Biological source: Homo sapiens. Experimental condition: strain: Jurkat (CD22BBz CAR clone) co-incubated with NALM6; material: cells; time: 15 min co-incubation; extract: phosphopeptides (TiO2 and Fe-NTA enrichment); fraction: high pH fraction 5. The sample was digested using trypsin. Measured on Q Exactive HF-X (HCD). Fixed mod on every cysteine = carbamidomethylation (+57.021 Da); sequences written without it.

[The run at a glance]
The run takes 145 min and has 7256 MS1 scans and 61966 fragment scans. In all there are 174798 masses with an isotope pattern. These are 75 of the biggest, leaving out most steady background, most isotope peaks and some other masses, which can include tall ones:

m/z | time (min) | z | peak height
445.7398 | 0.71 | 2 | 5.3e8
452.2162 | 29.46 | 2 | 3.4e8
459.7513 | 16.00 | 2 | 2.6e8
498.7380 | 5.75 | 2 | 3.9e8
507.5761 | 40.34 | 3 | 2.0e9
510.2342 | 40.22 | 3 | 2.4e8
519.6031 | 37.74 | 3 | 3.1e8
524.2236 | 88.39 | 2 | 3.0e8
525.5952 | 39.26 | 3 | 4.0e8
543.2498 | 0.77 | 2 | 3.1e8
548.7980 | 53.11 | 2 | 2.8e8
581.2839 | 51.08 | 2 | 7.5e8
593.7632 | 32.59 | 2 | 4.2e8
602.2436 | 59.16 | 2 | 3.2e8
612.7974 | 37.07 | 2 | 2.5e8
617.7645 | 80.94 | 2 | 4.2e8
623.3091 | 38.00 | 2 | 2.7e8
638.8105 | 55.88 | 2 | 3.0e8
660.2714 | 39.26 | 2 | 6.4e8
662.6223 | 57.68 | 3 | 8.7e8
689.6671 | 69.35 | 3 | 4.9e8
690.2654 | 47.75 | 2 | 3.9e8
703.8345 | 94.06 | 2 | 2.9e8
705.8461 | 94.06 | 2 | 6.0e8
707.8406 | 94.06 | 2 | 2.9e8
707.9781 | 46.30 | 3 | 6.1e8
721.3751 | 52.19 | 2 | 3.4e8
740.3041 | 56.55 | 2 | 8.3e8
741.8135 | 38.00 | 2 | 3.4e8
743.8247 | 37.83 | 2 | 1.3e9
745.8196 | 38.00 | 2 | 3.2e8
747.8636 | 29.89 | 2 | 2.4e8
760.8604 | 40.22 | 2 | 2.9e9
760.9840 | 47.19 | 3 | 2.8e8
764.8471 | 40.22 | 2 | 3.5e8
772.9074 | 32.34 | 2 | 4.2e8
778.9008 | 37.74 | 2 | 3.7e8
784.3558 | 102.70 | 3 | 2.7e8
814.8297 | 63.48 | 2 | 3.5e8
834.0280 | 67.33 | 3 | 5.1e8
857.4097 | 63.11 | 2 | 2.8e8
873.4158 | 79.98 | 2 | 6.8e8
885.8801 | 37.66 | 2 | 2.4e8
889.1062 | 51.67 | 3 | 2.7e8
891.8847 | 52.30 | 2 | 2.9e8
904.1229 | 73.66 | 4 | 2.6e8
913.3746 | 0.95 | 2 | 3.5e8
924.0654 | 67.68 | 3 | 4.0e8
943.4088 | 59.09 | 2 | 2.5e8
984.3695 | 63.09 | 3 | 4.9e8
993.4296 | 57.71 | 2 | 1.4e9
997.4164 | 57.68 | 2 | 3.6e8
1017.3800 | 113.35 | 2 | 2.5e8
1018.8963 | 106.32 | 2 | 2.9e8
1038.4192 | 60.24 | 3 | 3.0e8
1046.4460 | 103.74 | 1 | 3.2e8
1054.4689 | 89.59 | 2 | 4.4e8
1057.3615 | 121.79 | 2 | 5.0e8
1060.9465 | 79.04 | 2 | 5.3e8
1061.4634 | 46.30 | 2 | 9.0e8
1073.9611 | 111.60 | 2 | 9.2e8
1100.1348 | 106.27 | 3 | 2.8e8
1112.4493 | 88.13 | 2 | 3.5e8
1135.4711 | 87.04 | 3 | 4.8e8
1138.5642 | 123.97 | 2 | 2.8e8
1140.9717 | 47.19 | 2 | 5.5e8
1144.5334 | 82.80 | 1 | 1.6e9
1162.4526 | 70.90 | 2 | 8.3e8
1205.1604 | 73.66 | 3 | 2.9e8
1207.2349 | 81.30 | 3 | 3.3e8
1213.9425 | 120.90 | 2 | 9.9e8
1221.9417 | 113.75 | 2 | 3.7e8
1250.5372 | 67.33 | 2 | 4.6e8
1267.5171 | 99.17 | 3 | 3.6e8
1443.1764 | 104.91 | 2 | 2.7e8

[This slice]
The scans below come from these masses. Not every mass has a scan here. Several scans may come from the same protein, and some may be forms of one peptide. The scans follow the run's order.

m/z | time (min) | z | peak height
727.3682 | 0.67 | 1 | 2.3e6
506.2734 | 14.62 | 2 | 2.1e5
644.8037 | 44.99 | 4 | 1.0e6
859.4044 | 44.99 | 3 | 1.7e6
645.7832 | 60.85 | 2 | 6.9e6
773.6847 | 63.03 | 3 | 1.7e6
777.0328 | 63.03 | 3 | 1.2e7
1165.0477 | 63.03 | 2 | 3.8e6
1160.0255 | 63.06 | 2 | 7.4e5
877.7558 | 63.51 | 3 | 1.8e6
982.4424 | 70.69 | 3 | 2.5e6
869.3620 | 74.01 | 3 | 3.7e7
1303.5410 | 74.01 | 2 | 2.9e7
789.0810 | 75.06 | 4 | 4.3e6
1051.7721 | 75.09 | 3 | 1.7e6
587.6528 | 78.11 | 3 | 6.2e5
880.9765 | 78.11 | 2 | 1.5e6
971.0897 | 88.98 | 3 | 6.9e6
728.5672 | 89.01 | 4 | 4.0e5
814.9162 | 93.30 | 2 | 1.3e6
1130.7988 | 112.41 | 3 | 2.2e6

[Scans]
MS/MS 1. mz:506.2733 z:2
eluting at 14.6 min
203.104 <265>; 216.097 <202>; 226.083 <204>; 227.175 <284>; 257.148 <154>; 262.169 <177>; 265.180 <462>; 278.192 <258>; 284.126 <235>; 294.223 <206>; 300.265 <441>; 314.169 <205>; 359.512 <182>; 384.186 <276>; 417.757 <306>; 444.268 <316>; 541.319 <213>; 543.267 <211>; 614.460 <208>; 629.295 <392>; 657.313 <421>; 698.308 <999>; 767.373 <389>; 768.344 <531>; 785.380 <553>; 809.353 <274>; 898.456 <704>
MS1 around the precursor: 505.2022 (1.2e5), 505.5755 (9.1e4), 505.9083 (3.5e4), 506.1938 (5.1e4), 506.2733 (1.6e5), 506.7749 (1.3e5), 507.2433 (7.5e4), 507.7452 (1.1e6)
Ions assigned: 227.175 (b2), 265.180 (y2), 384.186 (y6-H2O 2+), 543.267 (y4), 657.313 (y5), 768.344 (y6-NH3), 898.456 (y7)
Putative IDs:
#1 ILQNYDNK[Label:2H(4)] | 0.99

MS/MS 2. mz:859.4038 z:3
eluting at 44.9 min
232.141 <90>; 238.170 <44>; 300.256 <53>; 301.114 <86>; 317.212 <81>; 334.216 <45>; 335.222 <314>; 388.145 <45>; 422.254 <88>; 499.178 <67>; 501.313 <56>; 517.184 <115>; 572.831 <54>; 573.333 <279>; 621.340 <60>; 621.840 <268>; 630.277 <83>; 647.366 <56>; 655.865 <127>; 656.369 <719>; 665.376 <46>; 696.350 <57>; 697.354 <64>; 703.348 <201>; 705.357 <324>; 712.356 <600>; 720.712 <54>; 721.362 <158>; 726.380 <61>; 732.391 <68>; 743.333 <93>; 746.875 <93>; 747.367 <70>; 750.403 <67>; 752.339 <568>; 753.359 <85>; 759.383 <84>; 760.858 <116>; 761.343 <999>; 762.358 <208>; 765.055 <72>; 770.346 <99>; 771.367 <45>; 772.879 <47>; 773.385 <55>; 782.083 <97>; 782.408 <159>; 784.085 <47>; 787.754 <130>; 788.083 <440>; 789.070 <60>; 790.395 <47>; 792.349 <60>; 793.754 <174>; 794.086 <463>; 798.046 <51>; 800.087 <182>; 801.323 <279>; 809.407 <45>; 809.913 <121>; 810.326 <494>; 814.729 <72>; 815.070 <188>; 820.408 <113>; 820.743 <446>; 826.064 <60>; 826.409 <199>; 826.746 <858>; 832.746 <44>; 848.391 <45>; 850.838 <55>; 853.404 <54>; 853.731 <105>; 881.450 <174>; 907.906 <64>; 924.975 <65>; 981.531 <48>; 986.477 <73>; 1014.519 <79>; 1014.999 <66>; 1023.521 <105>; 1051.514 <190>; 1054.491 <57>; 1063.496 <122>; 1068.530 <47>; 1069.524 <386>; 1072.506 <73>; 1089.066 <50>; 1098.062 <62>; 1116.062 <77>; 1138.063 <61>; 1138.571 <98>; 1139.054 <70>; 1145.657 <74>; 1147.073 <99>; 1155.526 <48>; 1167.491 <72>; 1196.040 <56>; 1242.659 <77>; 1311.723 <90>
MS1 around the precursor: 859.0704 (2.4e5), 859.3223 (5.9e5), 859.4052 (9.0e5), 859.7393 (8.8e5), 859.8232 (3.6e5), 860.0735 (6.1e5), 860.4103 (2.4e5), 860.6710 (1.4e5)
Ions assigned: 238.170 (y2), 301.114 (b3), 317.212 (y3-H2O), 335.222 (y3), 388.145 (b4), 422.254 (y4), 499.178 (b5-H2O), 517.184 (b5), 573.333 (y10 2+), 630.277 (b6), 656.369 (y12-H3PO4 2+), 696.350 (y12-H2O 2+), 705.357 (y12 2+), 746.875 (y13-H3PO4 2+), 790.395 (y14-H3PO4 2+), 826.746 (p-H3PO4 3+), 853.404 (p-H2O 3+), 853.731 (p-NH3 3+), 881.450 (b8-H2O), 907.906 (y15 2+), 924.975 (y16-H3PO4 2+), 981.531 (y17-H3PO4 2+), 986.477 (b9), 1069.524 (b10-H3PO4), 1072.506 (b19-H3PO4 2+), 1138.571 (y19 2+), 1145.657 (y10), 1147.073 (y20-H3PO4 2+), 1167.491 (b10), 1196.040 (y20 2+), 1311.723 (y12-H3PO4)
Putative IDs:
#1 NADSEIK[Label:2H(4)]HST[Phospho]PS[Phospho]PTR[Label:13C(6)]YSLSPSK[Label:2H(4)] | 0.95

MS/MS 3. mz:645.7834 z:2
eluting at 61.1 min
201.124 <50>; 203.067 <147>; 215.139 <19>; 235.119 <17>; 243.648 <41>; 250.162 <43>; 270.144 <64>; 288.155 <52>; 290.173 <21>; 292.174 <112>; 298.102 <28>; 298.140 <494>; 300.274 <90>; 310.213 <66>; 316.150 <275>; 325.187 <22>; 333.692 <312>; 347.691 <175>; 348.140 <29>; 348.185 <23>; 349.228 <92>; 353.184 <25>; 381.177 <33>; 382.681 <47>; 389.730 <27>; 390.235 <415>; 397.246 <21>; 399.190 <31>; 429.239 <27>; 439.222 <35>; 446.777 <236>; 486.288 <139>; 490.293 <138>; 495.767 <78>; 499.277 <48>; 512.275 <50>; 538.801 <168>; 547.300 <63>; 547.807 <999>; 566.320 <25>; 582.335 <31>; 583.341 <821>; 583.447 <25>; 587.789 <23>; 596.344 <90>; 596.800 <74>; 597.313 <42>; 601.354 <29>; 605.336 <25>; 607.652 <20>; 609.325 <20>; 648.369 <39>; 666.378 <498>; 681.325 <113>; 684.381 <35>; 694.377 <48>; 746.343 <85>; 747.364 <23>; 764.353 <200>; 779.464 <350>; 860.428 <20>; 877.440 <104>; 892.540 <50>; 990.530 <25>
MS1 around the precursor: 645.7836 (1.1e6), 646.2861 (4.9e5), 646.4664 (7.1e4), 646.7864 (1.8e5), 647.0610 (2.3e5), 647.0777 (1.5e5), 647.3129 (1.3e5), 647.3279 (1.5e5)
Ions assigned: 203.067 (b2), 250.162 (y2-H3PO4), 288.155 (a3), 292.174 (y5-H3PO4 2+), 298.140 (b3-H2O), 316.150 (b3), 348.140 (y2), 349.228 (y3-H3PO4), 382.681 (y6-H3PO4 2+), 429.239 (b4), 439.222 (y7-H3PO4 2+), 486.288 (y4-H3PO4), 495.767 (y8-H3PO4 2+), 512.275 (b5-H3PO4), 583.341 (y5-H3PO4), 596.800 (p-H3PO4 2+), 609.325 (b6-H3PO4), 681.325 (y5), 764.353 (y6-H3PO4), 877.440 (y7-H3PO4), 990.530 (y8-H3PO4)
Putative IDs:
#1 DSLIT[Phospho]PHVS[Phospho]R[Label:13C(6)] | 0.99

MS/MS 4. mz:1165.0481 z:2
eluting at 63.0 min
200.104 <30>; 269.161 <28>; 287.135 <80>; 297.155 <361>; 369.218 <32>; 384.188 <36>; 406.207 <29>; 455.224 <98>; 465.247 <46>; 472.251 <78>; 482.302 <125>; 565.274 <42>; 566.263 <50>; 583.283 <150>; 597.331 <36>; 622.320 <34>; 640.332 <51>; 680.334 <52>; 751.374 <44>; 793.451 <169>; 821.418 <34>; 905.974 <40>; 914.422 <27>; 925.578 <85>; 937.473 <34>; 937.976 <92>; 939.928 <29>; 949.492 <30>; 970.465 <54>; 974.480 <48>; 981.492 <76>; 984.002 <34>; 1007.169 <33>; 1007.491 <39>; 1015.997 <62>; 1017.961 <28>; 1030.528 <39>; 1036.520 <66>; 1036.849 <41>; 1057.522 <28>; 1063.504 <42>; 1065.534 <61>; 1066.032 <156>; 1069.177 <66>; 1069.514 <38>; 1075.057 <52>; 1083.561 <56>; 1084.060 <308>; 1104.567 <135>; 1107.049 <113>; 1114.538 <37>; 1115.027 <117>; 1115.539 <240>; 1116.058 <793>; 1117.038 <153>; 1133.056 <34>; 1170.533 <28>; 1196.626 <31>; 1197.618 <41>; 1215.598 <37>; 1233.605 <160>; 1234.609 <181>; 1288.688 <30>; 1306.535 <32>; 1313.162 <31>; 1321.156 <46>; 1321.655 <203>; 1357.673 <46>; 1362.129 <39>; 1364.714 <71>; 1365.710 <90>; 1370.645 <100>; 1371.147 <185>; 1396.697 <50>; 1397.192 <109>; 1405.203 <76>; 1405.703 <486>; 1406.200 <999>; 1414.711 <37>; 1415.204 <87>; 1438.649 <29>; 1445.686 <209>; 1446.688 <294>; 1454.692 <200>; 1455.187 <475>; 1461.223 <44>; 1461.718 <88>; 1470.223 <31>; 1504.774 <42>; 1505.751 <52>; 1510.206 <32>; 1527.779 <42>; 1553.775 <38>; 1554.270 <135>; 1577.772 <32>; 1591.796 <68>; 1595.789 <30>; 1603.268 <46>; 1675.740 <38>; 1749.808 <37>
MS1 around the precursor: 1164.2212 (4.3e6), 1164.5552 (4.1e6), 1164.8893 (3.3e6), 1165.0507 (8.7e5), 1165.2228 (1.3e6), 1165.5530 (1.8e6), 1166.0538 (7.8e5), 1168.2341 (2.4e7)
Ions assigned: 369.218 (y3), 482.302 (y4), 597.331 (y5), 640.332 (b7-H3PO4), 793.451 (y7), 905.974 (y17-CH4SO 2+), 925.578 (y8), 937.976 (y17 2+), 949.492 (y18-CH4SO 2+), 981.492 (y18 2+), 1015.997 (y19-H2O 2+), 1116.058 (p-H3PO4 2+), 1133.056 (p-CH4SO 2+), 1288.688 (y11), 1306.535 (b13-H3PO4), 1438.649 (b14-H3PO4), 1504.774 (y13), 1591.796 (y14), 1749.808 (b17-H3PO4)
Putative IDs:
#1 S[Phospho]ISSPSVSSETM[Oxidation]DK[Label:2H(4)]PVDLSTR[Label:13C(6)] | 0.90
#2 SIS[Phospho]SPSVSSETM[Oxidation]DK[Label:2H(4)]PVDLSTR[Label:13C(6)] | 0.05

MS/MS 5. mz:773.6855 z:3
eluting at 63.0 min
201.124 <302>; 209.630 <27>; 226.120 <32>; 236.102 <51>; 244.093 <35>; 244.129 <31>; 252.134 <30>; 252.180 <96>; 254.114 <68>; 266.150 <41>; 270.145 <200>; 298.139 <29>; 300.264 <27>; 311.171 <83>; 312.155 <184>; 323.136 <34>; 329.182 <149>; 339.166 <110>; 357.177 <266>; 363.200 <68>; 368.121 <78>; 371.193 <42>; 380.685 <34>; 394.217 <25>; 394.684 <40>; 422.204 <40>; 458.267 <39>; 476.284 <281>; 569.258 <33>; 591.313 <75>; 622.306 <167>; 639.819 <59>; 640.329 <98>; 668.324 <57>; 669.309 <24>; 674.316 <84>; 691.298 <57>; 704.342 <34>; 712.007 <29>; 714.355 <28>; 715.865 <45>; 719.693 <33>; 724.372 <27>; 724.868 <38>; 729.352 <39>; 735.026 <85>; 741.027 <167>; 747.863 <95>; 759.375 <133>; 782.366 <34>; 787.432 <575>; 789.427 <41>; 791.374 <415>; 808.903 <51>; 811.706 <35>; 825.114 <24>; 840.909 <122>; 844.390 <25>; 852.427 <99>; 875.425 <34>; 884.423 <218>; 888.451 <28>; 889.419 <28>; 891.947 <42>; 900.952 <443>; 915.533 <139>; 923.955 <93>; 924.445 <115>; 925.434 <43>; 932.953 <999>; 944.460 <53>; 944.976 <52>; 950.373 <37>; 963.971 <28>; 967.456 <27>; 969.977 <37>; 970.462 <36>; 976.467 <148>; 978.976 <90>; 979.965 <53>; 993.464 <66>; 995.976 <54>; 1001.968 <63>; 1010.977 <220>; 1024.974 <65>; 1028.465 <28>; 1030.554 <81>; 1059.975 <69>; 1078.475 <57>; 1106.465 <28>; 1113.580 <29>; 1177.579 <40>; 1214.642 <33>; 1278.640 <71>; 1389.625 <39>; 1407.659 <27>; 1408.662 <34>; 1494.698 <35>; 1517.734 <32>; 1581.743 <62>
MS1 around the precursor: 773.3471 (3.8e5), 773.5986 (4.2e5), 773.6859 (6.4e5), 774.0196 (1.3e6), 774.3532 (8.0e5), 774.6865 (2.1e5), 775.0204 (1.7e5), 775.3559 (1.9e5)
Relative to scan 4, the neutral mass is about 10.05 Da lighter. Moved by the same mass, divided by the ion's charge: scan 4's y8 to 915.533, y11 to 1278.640, y13 to 1494.698, y14 to 1581.743, y17 2+ to 932.953.
Ions assigned: 201.124 (b2), 244.129 (internal-DK), 270.145 (b3-H3PO4), 312.155 (internal-PVD), 357.177 (b4-H3PO4), 363.200 (y3), 368.121 (b3), 371.193 (internal-SPSV), 394.217 (y7 2+), 458.267 (y8 2+), 476.284 (y4), 591.313 (y5), 639.819 (y11 2+), 640.329 (b7-H3PO4), 704.342 (y12 2+), 715.865 (y13-CH4SO 2+), 741.027 (p-H3PO4 3+), 747.863 (y13 2+), 759.375 (y14-CH4SO 2+), 782.366 (y14-H2O 2+), 787.432 (y7), 791.374 (y14 2+), 840.909 (y15 2+), 852.427 (y16-CH4SO 2+), 875.425 (y16-H2O 2+), 884.423 (y16 2+), 900.952 (y17-CH4SO 2+), 915.533 (y8), 923.955 (y17-H2O 2+), 924.445 (y17-NH3 2+), 932.953 (y17 2+), 967.456 (y18-H2O 2+), 976.467 (y18 2+), 1010.977 (y19-H3PO4 2+), 1030.554 (y9), 1059.975 (y19 2+), 1177.579 (y10), 1214.642 (y11-CH4SO), 1278.640 (y11), 1407.659 (y12), 1408.662 (y12 iso1), 1494.698 (y13), 1581.743 (y14)
Putative IDs:
#1 SIS[Phospho]SPSVSSETM[Oxidation]DKPVDLSTR | 0.95
#2 SISS[Phospho]PSVSSETM[Oxidation]DKPVDLSTR | 0.05

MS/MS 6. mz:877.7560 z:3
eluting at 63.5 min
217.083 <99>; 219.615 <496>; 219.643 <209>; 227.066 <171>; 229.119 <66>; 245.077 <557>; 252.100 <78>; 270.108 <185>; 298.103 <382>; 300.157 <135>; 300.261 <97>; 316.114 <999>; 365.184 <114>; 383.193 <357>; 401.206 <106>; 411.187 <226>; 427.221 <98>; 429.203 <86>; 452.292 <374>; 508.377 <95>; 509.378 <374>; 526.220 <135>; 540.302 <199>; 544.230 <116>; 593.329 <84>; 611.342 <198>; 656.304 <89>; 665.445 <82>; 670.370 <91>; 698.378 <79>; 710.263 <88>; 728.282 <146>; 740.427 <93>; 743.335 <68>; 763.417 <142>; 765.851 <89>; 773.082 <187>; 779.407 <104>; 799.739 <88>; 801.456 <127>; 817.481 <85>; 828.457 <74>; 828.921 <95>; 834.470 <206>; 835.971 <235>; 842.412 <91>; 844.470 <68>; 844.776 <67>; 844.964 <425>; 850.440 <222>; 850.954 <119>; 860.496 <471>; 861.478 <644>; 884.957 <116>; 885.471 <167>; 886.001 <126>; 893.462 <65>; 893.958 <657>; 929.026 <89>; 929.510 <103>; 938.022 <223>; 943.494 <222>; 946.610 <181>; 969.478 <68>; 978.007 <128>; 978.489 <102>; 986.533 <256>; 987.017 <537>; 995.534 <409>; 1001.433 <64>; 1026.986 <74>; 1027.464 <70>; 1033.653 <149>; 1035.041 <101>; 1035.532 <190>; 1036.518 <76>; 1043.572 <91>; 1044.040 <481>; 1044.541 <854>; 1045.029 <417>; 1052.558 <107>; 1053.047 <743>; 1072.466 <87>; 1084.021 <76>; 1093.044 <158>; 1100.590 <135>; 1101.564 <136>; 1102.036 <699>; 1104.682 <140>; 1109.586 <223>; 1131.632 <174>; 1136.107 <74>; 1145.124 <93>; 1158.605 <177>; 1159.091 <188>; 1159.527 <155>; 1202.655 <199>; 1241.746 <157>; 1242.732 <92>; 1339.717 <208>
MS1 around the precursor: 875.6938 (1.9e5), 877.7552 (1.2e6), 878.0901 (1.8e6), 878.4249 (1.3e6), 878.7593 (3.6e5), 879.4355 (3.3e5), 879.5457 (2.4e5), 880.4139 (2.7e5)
Ions assigned: 217.083 (a2), 227.066 (b2-H2O), 229.119 (internal-LD), 245.077 (b2), 298.103 (b3-H2O), 300.157 (internal-DAL), 316.114 (b3), 401.206 (a4), 411.187 (b4-H2O), 429.203 (b4), 509.378 (y4), 526.220 (b5-H2O), 544.230 (b5), 665.445 (y6-H3PO4), 670.370 (y12 2+), 728.282 (b7-H2O), 763.417 (y6), 801.456 (y16-H3PO4 2+), 844.964 (y17-H3PO4 2+), 850.440 (y16 2+), 884.957 (y17-H2O 2+), 893.958 (y17 2+), 929.510 (y8-H2O), 938.022 (y19-H3PO4 2+), 943.494 (y18 2+), 946.610 (y9-H3PO4), 978.007 (y19-H2O 2+), 978.489 (y19-NH3 2+), 987.017 (y19 2+), 995.534 (y20-H3PO4 2+), 1033.653 (y10-H3PO4), 1035.532 (y20-H2O 2+), 1044.541 (y20 2+), 1053.047 (y21-H3PO4 2+), 1093.044 (y21-H2O 2+), 1102.036 (y21 2+), 1104.682 (y11-H3PO4), 1109.586 (y22-H3PO4 2+), 1131.632 (y10), 1145.124 (y23-H3PO4 2+), 1202.655 (y11), 1241.746 (y12-H3PO4), 1339.717 (y12)
Putative IDs:
#1 EDALDDSVSSSSVHASPLASS[Phospho]PVR[Label:13C(6)]K[Label:2H(4)] | 0.75
#2 EDALDDSVSSSSVHASPLAS[Phospho]SPVR[Label:13C(6)]K[Label:2H(4)] | 0.20

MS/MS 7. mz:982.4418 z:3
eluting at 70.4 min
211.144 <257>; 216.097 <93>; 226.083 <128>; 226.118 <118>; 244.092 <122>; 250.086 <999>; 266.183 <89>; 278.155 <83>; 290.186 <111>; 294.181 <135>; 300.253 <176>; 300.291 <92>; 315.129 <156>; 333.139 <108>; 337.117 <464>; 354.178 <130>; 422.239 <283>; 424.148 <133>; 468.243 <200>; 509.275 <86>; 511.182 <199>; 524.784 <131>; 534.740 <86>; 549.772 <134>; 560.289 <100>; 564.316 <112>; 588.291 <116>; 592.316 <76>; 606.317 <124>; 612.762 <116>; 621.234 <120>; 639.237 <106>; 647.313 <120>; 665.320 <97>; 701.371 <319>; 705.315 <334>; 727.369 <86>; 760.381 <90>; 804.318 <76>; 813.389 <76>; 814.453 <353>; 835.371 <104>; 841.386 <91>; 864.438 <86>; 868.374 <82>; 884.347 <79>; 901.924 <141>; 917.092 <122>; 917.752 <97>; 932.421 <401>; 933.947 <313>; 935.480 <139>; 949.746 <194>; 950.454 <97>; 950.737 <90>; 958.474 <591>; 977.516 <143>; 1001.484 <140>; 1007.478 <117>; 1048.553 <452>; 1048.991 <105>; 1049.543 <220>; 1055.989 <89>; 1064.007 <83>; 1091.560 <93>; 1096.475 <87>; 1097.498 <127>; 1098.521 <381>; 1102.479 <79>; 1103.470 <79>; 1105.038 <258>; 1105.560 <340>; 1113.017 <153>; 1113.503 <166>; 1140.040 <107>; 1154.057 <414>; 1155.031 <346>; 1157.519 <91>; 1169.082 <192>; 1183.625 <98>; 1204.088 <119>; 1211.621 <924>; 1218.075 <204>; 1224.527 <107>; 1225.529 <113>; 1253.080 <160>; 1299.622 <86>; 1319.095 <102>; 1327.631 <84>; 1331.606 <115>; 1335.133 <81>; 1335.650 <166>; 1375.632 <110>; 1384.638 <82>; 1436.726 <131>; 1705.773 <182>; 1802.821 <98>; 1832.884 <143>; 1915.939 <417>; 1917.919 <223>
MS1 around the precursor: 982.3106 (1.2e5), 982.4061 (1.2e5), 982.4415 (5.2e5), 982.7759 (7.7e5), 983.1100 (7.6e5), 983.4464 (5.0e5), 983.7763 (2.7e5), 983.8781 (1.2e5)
Ions assigned: 211.144 (b2), 216.097 (internal-QS), 226.118 (internal-PQ), 250.086 (y2), 290.186 (b3-H2O), 294.181 (internal-PPV), 333.139 (internal-SSSA), 337.117 (y3), 354.178 (internal-PQQ), 422.239 (internal-PPVQ), 424.148 (y4), 509.275 (internal-PPVQS), 511.182 (y5), 524.784 (b9 2+), 564.316 (b5), 588.291 (internal-PPQQH), 606.317 (b10 2+), 621.234 (y6-H2O), 639.237 (y6), 701.371 (b6), 814.453 (b7), 835.371 (y8), 932.421 (y9), 958.474 (b16-H3PO4 2+), 977.516 (b8), 1048.553 (b9), 1055.989 (b17 2+), 1105.038 (b19-H3PO4 2+), 1154.057 (b19 2+), 1169.082 (b20-H3PO4 2+), 1183.625 (a10), 1211.621 (b10), 1218.075 (b20 2+), 1253.080 (b21-NH3 2+), 1299.622 (b23-H3PO4 2+), 1319.095 (y23-H3PO4 2+), 1335.133 (b24-H3PO4 2+), 1375.632 (b24-NH3 2+), 1436.726 (b12), 1832.884 (b15), 1915.939 (b16-H3PO4)
Putative IDs:
#1 LPPQQHIYAYPQQMHT[Phospho]PPVQSSSAC | 0.99

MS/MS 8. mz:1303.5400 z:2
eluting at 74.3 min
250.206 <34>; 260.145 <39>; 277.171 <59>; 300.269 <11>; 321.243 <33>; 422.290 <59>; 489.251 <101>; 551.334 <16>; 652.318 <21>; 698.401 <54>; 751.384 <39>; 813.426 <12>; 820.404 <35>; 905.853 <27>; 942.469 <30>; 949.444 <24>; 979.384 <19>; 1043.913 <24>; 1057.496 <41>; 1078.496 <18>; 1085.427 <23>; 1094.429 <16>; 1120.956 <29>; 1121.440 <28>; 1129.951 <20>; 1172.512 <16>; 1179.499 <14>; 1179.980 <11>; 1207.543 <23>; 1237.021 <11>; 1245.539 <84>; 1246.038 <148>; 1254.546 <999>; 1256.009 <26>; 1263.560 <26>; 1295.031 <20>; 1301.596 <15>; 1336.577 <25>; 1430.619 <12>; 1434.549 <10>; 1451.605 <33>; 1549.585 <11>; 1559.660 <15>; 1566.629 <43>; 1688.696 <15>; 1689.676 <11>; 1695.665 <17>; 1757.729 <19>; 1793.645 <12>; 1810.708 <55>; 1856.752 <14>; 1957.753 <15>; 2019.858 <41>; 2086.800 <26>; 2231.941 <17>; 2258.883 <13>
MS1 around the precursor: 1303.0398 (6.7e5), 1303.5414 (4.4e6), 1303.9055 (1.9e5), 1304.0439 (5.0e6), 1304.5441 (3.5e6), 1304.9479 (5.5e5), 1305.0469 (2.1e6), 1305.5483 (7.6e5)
Ions assigned: 250.206 (y2), 260.145 (b2-NH3), 277.171 (b2), 321.243 (y3), 422.290 (y4), 489.251 (b4), 551.334 (y5), 652.318 (b5), 698.401 (y6), 751.384 (b6), 813.426 (y7), 820.404 (b7-H3PO4), 905.853 (b15-H3PO4 2+), 942.469 (y8), 949.444 (b8-H3PO4), 979.384 (b16-H3PO4 2+), 1043.913 (b17-H3PO4 2+), 1057.496 (y9), 1078.496 (b9-H3PO4), 1094.429 (b18-H3PO4 2+), 1129.951 (b19-H3PO4 2+), 1254.546 (p-H3PO4 2+), 1295.031 (p-NH3 2+), 1336.577 (b11-H3PO4), 1430.619 (y12), 1434.549 (b11), 1451.605 (b12-H3PO4), 1549.585 (b12), 1559.660 (y13), 1566.629 (b13-H3PO4), 1688.696 (y14), 1695.665 (b14-H3PO4), 1757.729 (y15-H3PO4), 1793.645 (b14), 1810.708 (b15-H3PO4), 1957.753 (b16-H3PO4), 2019.858 (y17-H3PO4), 2086.800 (b17-H3PO4), 2231.941 (y19-H3PO4), 2258.883 (b19-H3PO4)
Putative IDs:
#1 NR[Label:13C(6)]PDYVS[Phospho]EEEEDDEDFETAVK[Label:2H(4)] | 0.99

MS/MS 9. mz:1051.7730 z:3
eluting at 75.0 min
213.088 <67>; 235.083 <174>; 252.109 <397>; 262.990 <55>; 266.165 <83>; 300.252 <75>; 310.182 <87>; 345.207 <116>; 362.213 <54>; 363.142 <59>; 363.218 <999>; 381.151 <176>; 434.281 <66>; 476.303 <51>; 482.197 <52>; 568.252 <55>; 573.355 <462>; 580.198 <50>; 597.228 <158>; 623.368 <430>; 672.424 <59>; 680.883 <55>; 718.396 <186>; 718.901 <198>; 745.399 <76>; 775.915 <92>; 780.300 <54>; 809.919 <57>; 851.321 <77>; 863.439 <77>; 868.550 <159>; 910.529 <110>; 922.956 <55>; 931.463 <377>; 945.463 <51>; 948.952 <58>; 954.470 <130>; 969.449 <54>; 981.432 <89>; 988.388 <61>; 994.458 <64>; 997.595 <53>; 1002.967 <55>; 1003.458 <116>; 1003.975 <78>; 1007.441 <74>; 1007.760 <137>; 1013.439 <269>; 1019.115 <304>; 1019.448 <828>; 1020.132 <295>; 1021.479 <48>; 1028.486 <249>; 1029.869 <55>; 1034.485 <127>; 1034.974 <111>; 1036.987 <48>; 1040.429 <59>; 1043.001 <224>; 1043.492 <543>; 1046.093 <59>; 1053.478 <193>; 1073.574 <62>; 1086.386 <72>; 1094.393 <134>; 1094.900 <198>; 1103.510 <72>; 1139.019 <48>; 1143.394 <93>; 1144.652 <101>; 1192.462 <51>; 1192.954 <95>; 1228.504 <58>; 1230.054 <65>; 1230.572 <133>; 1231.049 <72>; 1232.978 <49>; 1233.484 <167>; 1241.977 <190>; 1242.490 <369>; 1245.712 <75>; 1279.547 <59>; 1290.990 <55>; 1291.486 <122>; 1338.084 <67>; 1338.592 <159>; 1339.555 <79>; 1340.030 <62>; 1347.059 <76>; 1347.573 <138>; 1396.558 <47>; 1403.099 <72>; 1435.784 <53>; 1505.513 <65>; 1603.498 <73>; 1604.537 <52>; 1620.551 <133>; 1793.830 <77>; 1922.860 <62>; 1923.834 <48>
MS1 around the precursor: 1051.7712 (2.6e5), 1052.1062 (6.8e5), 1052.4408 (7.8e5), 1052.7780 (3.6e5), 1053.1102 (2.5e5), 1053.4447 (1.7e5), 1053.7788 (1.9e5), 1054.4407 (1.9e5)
Ions assigned: 235.083 (b2-NH3), 252.109 (b2), 266.165 (y2), 345.207 (y3-H2O), 363.142 (b3-H2O), 363.218 (y3), 381.151 (b3), 476.303 (y4), 482.197 (b4), 573.355 (y5), 580.198 (b5-NH3), 597.228 (b5), 672.424 (y6), 680.883 (y12-H2O 2+), 718.396 (y13 2+), 718.901 (y13 2+ iso1), 775.915 (y14 2+), 780.300 (b8-H3PO4), 851.321 (b9-H3PO4), 868.550 (y8), 988.388 (b10-H3PO4), 997.595 (y9), 1019.115 (p-H3PO4 3+), 1019.448 (p-H3PO4 3+ iso1), 1029.869 (b20-H3PO4 2+), 1034.485 (y19 2+), 1046.093 (p-NH3 3+), 1094.393 (b21-H3PO4 2+), 1094.900 (b21-H3PO4 2+ iso1), 1143.394 (b11), 1144.652 (y10), 1192.462 (b23-H3PO4 2+), 1192.954 (b23-H3PO4 2+ iso1), 1230.054 (y24-H3PO4 2+), 1241.977 (b24-H3PO4 2+), 1290.990 (b24 2+), 1291.486 (b24 2+ iso1), 1338.084 (y26-H3PO4 2+), 1338.592 (y26-H3PO4 2+ iso1), 1347.059 (b26-H3PO4 2+), 1435.784 (y13), 1505.513 (b15-H3PO4), 1603.498 (b15), 1620.551 (b16-H3PO4)
Putative IDs:
#1 NHETDGGS[Phospho]AHGDDDDDGPHFEPVVPLPDK[Label:2H(4)] | 0.99

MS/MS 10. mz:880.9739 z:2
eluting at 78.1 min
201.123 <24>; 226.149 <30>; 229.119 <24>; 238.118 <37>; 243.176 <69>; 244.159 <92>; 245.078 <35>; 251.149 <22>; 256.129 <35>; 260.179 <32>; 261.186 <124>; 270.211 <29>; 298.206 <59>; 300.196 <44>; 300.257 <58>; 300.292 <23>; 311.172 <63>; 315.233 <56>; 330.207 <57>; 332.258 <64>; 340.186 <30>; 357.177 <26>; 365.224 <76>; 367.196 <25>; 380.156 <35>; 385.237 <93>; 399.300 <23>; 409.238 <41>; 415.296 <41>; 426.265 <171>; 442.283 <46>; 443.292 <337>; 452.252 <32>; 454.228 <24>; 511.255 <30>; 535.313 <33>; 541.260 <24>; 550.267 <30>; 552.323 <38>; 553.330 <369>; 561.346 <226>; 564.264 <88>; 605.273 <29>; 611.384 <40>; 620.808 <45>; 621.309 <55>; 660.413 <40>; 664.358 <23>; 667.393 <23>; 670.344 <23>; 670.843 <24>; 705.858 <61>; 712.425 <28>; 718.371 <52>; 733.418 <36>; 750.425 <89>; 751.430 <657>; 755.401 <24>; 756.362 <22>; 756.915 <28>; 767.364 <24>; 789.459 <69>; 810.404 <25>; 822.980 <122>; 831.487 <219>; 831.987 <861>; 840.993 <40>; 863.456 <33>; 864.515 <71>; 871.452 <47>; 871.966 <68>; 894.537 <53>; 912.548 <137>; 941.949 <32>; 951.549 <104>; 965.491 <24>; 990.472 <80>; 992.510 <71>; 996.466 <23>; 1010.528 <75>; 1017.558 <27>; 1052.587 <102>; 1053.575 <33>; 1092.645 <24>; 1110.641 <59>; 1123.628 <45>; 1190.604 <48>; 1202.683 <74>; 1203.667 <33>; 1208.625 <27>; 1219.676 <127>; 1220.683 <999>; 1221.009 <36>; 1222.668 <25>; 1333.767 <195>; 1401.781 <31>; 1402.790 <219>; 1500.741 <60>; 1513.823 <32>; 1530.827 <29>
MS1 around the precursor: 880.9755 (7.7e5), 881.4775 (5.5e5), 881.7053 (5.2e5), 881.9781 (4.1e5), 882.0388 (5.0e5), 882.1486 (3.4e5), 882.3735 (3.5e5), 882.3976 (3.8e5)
Ions assigned: 201.123 (internal-SI), 238.118 (internal-PAS-H2O), 243.176 (b2-H2O), 244.159 (b2-NH3), 256.129 (internal-PAS), 261.186 (b2), 298.206 (y2), 330.207 (b3-H3PO4), 357.177 (internal-PATS), 367.196 (internal-PTPA), 385.237 (y3), 443.292 (b4-H3PO4), 454.228 (internal-PTPAS), 535.313 (y5-H2O), 553.330 (y5), 611.384 (b6-H3PO4), 667.393 (y13 2+), 712.425 (b7-H3PO4), 733.418 (y7-H2O), 751.430 (y7), 756.915 (b15-H3PO4 2+), 810.404 (b7), 831.987 (p-H3PO4 2+), 864.515 (y8), 871.966 (p-H2O 2+), 912.548 (b9-H3PO4), 951.549 (y9), 992.510 (b9-H2O), 1010.528 (b9), 1052.587 (y10), 1110.641 (b11-H3PO4), 1123.628 (y11), 1190.604 (b11-H2O), 1202.683 (y12-H2O), 1203.667 (y12-NH3), 1208.625 (b11), 1220.683 (y12), 1333.767 (y13), 1402.790 (y14-H3PO4)
Putative IDs:
#1 K[Label:2H(4)]QS[Phospho]LPATSIPTPASFK[Label:2H(4)] | 0.99

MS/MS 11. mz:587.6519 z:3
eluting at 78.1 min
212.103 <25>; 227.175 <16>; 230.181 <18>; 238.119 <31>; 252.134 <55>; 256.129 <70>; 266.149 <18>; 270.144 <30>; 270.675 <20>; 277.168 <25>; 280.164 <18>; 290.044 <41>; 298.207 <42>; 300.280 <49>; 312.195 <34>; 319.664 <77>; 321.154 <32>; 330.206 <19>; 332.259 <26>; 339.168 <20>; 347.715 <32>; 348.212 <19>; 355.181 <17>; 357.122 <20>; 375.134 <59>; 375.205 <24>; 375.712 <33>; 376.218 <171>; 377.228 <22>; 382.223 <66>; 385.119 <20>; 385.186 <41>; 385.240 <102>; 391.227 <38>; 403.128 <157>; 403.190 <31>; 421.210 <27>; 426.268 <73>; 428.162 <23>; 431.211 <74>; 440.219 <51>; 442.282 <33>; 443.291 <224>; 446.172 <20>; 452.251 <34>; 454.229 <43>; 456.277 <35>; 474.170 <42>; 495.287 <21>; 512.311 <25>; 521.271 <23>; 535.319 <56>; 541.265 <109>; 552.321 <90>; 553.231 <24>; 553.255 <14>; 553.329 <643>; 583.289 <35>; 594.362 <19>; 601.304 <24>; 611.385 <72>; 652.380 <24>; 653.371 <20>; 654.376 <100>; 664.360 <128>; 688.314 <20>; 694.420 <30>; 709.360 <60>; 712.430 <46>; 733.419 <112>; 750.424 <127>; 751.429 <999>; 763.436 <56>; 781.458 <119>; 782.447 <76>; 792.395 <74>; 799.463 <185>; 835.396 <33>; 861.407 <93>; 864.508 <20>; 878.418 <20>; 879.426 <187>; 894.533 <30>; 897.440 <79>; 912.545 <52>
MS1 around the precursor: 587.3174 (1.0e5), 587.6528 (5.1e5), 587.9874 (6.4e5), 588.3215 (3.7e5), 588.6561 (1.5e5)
Same neutral mass as scan 10, at another charge and at about the same time. Recurring here: that scan's y2, y3, y5, y7 and y8.
Ions assigned: 238.119 (internal-PAS-H2O), 252.134 (internal-PAT-H2O), 256.129 (internal-PAS), 270.144 (internal-PAT), 270.675 (b5-H3PO4 2+), 277.168 (y5 2+), 298.207 (y2), 319.664 (b5 2+), 330.206 (b3-H3PO4), 355.181 (b6 2+), 376.218 (y7 2+), 385.240 (y3), 440.219 (b8-H2O 2+), 443.291 (b4-H3PO4), 454.229 (internal-PTPAS), 456.277 (y4), 535.319 (y5-H2O), 541.265 (b4), 553.329 (y5), 611.385 (b6-H3PO4), 654.376 (y6), 709.360 (b6), 712.430 (b7-H3PO4), 733.419 (y7-H2O), 751.429 (y7), 792.395 (b7-H2O), 799.463 (b8-H3PO4), 864.508 (y8), 879.426 (b8-H2O), 897.440 (b8), 912.545 (b9-H3PO4)
Putative IDs:
#1 K[Label:2H(4)]QS[Phospho]LPATSIPTPASFK[Label:2H(4)] | 0.99

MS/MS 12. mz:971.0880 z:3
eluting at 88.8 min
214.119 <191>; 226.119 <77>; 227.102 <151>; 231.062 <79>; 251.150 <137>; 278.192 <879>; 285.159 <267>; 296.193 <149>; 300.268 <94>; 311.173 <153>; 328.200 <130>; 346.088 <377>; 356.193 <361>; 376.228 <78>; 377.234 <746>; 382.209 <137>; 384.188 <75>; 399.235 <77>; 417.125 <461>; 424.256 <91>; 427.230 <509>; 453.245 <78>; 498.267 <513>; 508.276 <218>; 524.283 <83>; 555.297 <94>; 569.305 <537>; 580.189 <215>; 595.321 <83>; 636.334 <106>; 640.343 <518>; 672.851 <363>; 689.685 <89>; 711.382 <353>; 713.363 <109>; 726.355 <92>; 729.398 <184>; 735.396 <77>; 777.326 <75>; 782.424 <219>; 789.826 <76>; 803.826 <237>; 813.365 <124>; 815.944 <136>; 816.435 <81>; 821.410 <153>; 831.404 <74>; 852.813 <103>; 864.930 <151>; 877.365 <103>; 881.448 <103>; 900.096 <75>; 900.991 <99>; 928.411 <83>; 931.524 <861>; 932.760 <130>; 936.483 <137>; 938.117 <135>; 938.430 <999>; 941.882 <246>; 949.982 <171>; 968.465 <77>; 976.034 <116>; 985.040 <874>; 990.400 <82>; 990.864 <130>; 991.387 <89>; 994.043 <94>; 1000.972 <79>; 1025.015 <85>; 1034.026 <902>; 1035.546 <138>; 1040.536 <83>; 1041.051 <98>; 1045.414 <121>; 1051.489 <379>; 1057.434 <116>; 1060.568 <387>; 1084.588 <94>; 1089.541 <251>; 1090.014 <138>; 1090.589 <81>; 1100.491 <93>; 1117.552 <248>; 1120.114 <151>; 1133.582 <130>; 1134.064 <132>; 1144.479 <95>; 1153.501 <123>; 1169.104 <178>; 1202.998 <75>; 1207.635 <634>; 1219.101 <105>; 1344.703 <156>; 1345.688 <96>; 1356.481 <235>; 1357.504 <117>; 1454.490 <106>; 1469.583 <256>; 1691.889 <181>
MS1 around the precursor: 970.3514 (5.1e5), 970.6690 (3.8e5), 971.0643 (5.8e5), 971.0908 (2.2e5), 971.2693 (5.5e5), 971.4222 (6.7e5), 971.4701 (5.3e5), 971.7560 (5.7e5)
Ions assigned: 227.102 (internal-EP), 231.062 (b2), 251.150 (internal-IH), 296.193 (internal-YK[Label:2H(4)]), 346.088 (b3), 377.234 (y3), 417.125 (b4), 424.256 (internal-PVVQ), 508.276 (y4), 555.297 (internal-PVVQM), 580.189 (b5), 595.321 (y10-H2O 2+), 636.334 (y5), 672.851 (y11 2+), 729.398 (y12 2+), 735.396 (y6), 803.826 (b14-H3PO4 2+), 813.365 (b7), 852.813 (b14 2+), 877.365 (b15-H3PO4 2+), 931.524 (y8), 938.430 (p-H3PO4 3+), 941.882 (b16-H3PO4 2+), 990.400 (b17-H3PO4 2+), 990.864 (b16 2+), 1000.972 (y17-H3PO4 2+), 1051.489 (y18-H3PO4 2+), 1057.434 (b9), 1060.568 (y9), 1100.491 (y18 2+), 1117.552 (y19-H3PO4 2+), 1153.501 (b20-H3PO4 2+), 1207.635 (y10), 1344.703 (y11), 1356.481 (b12-H3PO4), 1454.490 (b12), 1469.583 (b13-H3PO4)
Putative IDs:
#1 DDDAYK[Label:2H(4)]TEDS[Phospho]DDIHFEPVVQMPEK[Label:2H(4)] | 0.95

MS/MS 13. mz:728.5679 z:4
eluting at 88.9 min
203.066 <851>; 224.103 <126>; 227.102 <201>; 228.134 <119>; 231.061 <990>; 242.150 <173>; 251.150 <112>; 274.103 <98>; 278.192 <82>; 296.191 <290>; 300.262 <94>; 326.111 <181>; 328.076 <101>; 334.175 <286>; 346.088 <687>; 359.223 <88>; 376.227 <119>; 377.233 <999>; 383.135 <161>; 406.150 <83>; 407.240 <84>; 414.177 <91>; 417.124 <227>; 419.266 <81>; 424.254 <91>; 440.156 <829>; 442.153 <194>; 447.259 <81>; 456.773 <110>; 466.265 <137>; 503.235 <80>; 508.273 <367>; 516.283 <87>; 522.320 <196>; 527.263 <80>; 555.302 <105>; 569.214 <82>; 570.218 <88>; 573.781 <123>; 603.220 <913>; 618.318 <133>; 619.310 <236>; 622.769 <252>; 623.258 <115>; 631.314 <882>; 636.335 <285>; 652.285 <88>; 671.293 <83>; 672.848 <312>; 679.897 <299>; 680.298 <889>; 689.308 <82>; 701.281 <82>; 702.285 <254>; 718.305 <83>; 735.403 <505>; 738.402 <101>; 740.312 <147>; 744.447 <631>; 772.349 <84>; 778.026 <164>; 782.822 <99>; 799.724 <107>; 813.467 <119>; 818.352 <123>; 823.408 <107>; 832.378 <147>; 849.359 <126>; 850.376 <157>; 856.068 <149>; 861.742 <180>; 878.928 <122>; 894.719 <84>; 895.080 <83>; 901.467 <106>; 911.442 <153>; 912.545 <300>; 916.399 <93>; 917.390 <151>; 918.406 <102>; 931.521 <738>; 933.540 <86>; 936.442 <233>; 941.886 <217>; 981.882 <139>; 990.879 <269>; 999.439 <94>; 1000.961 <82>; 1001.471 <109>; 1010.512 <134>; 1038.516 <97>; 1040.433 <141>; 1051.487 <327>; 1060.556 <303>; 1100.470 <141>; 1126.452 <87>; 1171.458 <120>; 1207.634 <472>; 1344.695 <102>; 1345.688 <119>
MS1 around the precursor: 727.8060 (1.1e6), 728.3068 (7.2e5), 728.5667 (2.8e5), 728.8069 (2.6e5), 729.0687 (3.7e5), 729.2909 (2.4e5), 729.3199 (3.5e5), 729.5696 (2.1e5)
Same neutral mass as scan 12, in a different charge state and at about the same time. Shared peaks include scan 12's y5, y6, y8, y9, y10, y11, y11 2+ and y18 2+.
Ions assigned: 203.066 (a2), 227.102 (internal-EP), 228.134 (internal-VQ), 231.061 (b2), 251.150 (internal-IH), 296.191 (internal-YK[Label:2H(4)]), 328.076 (b3-H2O), 346.088 (b3), 359.223 (y3-H2O), 377.233 (y3), 414.177 (internal-HFE), 417.124 (b4), 424.254 (internal-PVVQ), 466.265 (y8 2+), 508.273 (y4), 527.263 (internal-IHFE), 618.318 (y5-H2O), 619.310 (y5-NH3), 636.335 (y5), 672.848 (y11 2+), 735.403 (y6), 778.026 (y19 3+), 832.378 (y20 3+), 856.068 (y21 3+), 878.928 (y15-H3PO4 2+), 931.521 (y8), 936.442 (y16-H3PO4 2+), 941.886 (b16-H3PO4 2+), 990.879 (b16 2+), 1000.961 (y17-H3PO4 2+), 1001.471 (y17-H3PO4 2+ iso1), 1051.487 (y18-H3PO4 2+), 1060.556 (y9), 1100.470 (y18 2+), 1126.452 (b10-H3PO4), 1207.634 (y10), 1344.695 (y11), 1345.688 (y11 iso1)
Putative IDs:
#1 DDDAYK[Label:2H(4)]TEDS[Phospho]DDIHFEPVVQMPEK[Label:2H(4)] | 0.99

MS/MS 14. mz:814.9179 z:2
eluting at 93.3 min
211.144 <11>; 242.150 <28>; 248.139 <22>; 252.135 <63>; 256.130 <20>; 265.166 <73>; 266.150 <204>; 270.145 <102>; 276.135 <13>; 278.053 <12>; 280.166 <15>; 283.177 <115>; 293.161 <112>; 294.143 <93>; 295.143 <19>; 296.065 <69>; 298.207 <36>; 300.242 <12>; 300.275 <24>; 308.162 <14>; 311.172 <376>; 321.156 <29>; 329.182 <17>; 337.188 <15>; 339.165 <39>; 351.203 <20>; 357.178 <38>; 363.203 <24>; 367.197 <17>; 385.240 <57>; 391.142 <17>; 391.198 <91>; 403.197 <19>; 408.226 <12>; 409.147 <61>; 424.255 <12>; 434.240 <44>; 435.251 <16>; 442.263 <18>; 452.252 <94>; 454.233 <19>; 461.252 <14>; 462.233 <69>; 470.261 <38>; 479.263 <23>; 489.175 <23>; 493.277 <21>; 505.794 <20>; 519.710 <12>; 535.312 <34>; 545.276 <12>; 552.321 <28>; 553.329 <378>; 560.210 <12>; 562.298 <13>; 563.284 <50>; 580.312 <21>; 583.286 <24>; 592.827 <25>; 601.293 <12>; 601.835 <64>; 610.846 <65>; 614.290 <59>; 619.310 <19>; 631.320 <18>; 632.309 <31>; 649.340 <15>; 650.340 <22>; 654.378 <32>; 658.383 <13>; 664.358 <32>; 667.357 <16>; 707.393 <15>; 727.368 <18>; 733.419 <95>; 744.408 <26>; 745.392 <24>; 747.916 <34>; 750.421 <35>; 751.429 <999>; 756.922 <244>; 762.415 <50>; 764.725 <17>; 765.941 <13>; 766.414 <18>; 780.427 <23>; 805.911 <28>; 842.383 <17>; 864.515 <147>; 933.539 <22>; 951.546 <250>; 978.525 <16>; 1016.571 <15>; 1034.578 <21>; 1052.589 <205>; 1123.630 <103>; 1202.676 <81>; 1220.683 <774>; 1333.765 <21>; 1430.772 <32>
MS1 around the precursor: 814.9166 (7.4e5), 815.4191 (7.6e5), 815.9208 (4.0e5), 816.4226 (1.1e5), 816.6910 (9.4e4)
Compared with scan 10, this peptide measures about 132.11 Da lighter. The peaks in common include that scan's y5, y7, y8, y9, y10, y11, y12 and y13.
Ions assigned: 211.144 (internal-LP), 252.135 (internal-PAT-H2O), 256.130 (internal-PAS), 270.145 (internal-PAT), 278.053 (b2-H2O), 296.065 (b2), 298.207 (y2), 311.172 (b3-H3PO4), 357.178 (internal-PATS), 367.197 (internal-PTPA), 385.240 (y3), 391.142 (b3-H2O), 403.197 (internal-PASF), 408.226 (b4-H3PO4), 409.147 (b3), 454.233 (internal-PTPAS), 470.261 (internal-PATSI), 479.263 (b5-H3PO4), 489.175 (b4-NH3), 553.329 (y5), 560.210 (b5-NH3), 580.312 (b6-H3PO4), 601.835 (y12-H2O 2+), 610.846 (y12 2+), 654.378 (y6), 658.383 (y13-H2O 2+), 733.419 (y7-H2O), 751.429 (y7), 780.427 (b8-H3PO4), 805.911 (p-H2O 2+), 864.515 (y8), 933.539 (y9-H2O), 951.546 (y9), 978.525 (b10-H3PO4), 1034.578 (y10-H2O), 1052.589 (y10), 1123.630 (y11), 1202.676 (y12-H2O), 1220.683 (y12), 1333.765 (y13)
Putative IDs:
#1 QS[Phospho]LPATSIPTPASFK[Label:2H(4)] | 0.99

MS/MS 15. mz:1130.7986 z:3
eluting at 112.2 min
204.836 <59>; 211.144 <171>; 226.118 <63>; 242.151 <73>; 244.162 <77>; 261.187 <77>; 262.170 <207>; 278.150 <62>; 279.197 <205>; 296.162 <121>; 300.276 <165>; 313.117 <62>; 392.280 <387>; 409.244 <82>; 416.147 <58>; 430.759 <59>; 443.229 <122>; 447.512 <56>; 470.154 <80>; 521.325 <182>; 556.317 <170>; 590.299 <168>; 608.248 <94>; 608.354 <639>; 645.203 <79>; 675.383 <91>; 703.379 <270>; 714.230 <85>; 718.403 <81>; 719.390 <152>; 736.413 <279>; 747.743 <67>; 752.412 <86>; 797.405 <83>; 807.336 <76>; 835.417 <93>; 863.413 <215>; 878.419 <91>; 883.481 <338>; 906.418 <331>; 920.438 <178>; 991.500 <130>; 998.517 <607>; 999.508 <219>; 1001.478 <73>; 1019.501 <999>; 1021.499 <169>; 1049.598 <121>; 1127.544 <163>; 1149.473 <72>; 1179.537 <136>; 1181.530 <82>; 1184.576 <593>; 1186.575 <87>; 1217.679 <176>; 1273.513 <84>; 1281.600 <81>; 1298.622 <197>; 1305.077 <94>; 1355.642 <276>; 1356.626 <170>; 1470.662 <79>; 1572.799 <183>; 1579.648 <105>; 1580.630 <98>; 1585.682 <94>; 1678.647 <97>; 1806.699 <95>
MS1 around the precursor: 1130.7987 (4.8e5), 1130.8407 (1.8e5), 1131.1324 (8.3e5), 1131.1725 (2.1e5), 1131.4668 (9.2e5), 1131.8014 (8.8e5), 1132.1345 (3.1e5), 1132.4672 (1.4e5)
Ions assigned: 211.144 (b2), 242.151 (internal-LQ), 261.187 (y2-H2O), 262.170 (y2-NH3), 279.197 (y2), 296.162 (y5-NH3 2+), 392.280 (y3), 409.244 (b4), 443.229 (internal-PPTF), 521.325 (y4), 556.317 (b5), 590.299 (internal-PPTFF), 608.354 (y5), 675.383 (a6), 703.379 (b6), 718.403 (y6-H2O), 719.390 (y6-NH3), 736.413 (y6), 835.417 (a7), 863.413 (b7), 883.481 (y7), 920.438 (b8), 998.517 (y8), 1001.478 (b9-H2O), 1019.501 (b9), 1127.544 (y9), 1179.537 (b10), 1184.576 (y10), 1281.600 (y11-NH3), 1298.622 (y11), 1355.642 (y12), 1579.648 (b14-H3PO4), 1806.699 (b15)
Putative IDs:
#1 LPPTFFCGVCSDT[Phospho]DEDNGNGEDFQSELQK[Label:2H(4)] | 0.60
#2 LPPTFFCGVCS[Phospho]DTDEDNGNGEDFQSELQK[Label:2H(4)] | 0.35

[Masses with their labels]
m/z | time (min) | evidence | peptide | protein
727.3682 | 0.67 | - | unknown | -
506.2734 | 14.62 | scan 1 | ILQNYDNK[Label:2H(4)] | RANBP2 (or a close relative)
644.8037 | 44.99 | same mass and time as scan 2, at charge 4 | NADSEIK[Label:2H(4)]HST[Phospho]PS[Phospho]PTR[Label:13C(6)]YSLSPSK[Label:2H(4)] | RANBP2
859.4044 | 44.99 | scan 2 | NADSEIK[Label:2H(4)]HST[Phospho]PS[Phospho]PTR[Label:13C(6)]YSLSPSK[Label:2H(4)] | RANBP2
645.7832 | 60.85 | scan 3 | DSLIT[Phospho]PHVS[Phospho]R[Label:13C(6)] | RANBP2 (or a close relative)
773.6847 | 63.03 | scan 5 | SIS[Phospho]SPSVSSETM[Oxidation]DKPVDLSTR (site uncertain) | RANBP2
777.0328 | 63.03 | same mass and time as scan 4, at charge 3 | S[Phospho]ISSPSVSSETM[Oxidation]DK[Label:2H(4)]PVDLSTR[Label:13C(6)] (site uncertain) | RANBP2
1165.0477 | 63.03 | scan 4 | S[Phospho]ISSPSVSSETM[Oxidation]DK[Label:2H(4)]PVDLSTR[Label:13C(6)] (site uncertain) | RANBP2
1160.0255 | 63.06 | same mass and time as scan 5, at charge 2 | SIS[Phospho]SPSVSSETM[Oxidation]DKPVDLSTR (site uncertain) | RANBP2
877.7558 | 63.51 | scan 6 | EDALDDSVSSSSVHASPLASS[Phospho]PVR[Label:13C(6)]K[Label:2H(4)] (site uncertain) | RANBP2 (or a close relative)
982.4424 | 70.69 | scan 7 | LPPQQHIYAYPQQMHT[Phospho]PPVQSSSAC | RANBP2
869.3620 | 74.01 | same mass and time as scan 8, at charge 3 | NR[Label:13C(6)]PDYVS[Phospho]EEEEDDEDFETAVK[Label:2H(4)] | RANBP2
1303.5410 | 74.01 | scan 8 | NR[Label:13C(6)]PDYVS[Phospho]EEEEDDEDFETAVK[Label:2H(4)] | RANBP2
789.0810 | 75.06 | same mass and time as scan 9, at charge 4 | NHETDGGS[Phospho]AHGDDDDDGPHFEPVVPLPDK[Label:2H(4)] | RANBP2
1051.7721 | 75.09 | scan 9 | NHETDGGS[Phospho]AHGDDDDDGPHFEPVVPLPDK[Label:2H(4)] | RANBP2
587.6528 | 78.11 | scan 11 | K[Label:2H(4)]QS[Phospho]LPATSIPTPASFK[Label:2H(4)] | RANBP2
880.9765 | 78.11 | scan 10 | K[Label:2H(4)]QS[Phospho]LPATSIPTPASFK[Label:2H(4)] | RANBP2
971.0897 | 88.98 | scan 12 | DDDAYK[Label:2H(4)]TEDS[Phospho]DDIHFEPVVQMPEK[Label:2H(4)] | RANBP2 (or a close relative)
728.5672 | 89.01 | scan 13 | DDDAYK[Label:2H(4)]TEDS[Phospho]DDIHFEPVVQMPEK[Label:2H(4)] | RANBP2 (or a close relative)
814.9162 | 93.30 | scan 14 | QS[Phospho]LPATSIPTPASFK[Label:2H(4)] | RANBP2
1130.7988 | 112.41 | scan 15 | LPPTFFCGVCSDT[Phospho]DEDNGNGEDFQSELQK[Label:2H(4)] (site uncertain) | RANBP2

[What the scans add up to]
- Scans 1, 2, 3, 4, 5, 6, 7, 8, 9, 10, 11, 12, 13, 14 and 15: 12 peptides of E3 SUMO-protein ligase RanBP2 (RANBP2, P49792). These scans cover residues 770-791, 908-932, 1153-1181, 1507-1522, 1999-2022, 2231-2255, 2359-2366, 2446-2455, 2662-2682, 2731-2759 and 2802-2822 of its 3224 residues. 4 of the peptides could also come from a close relative.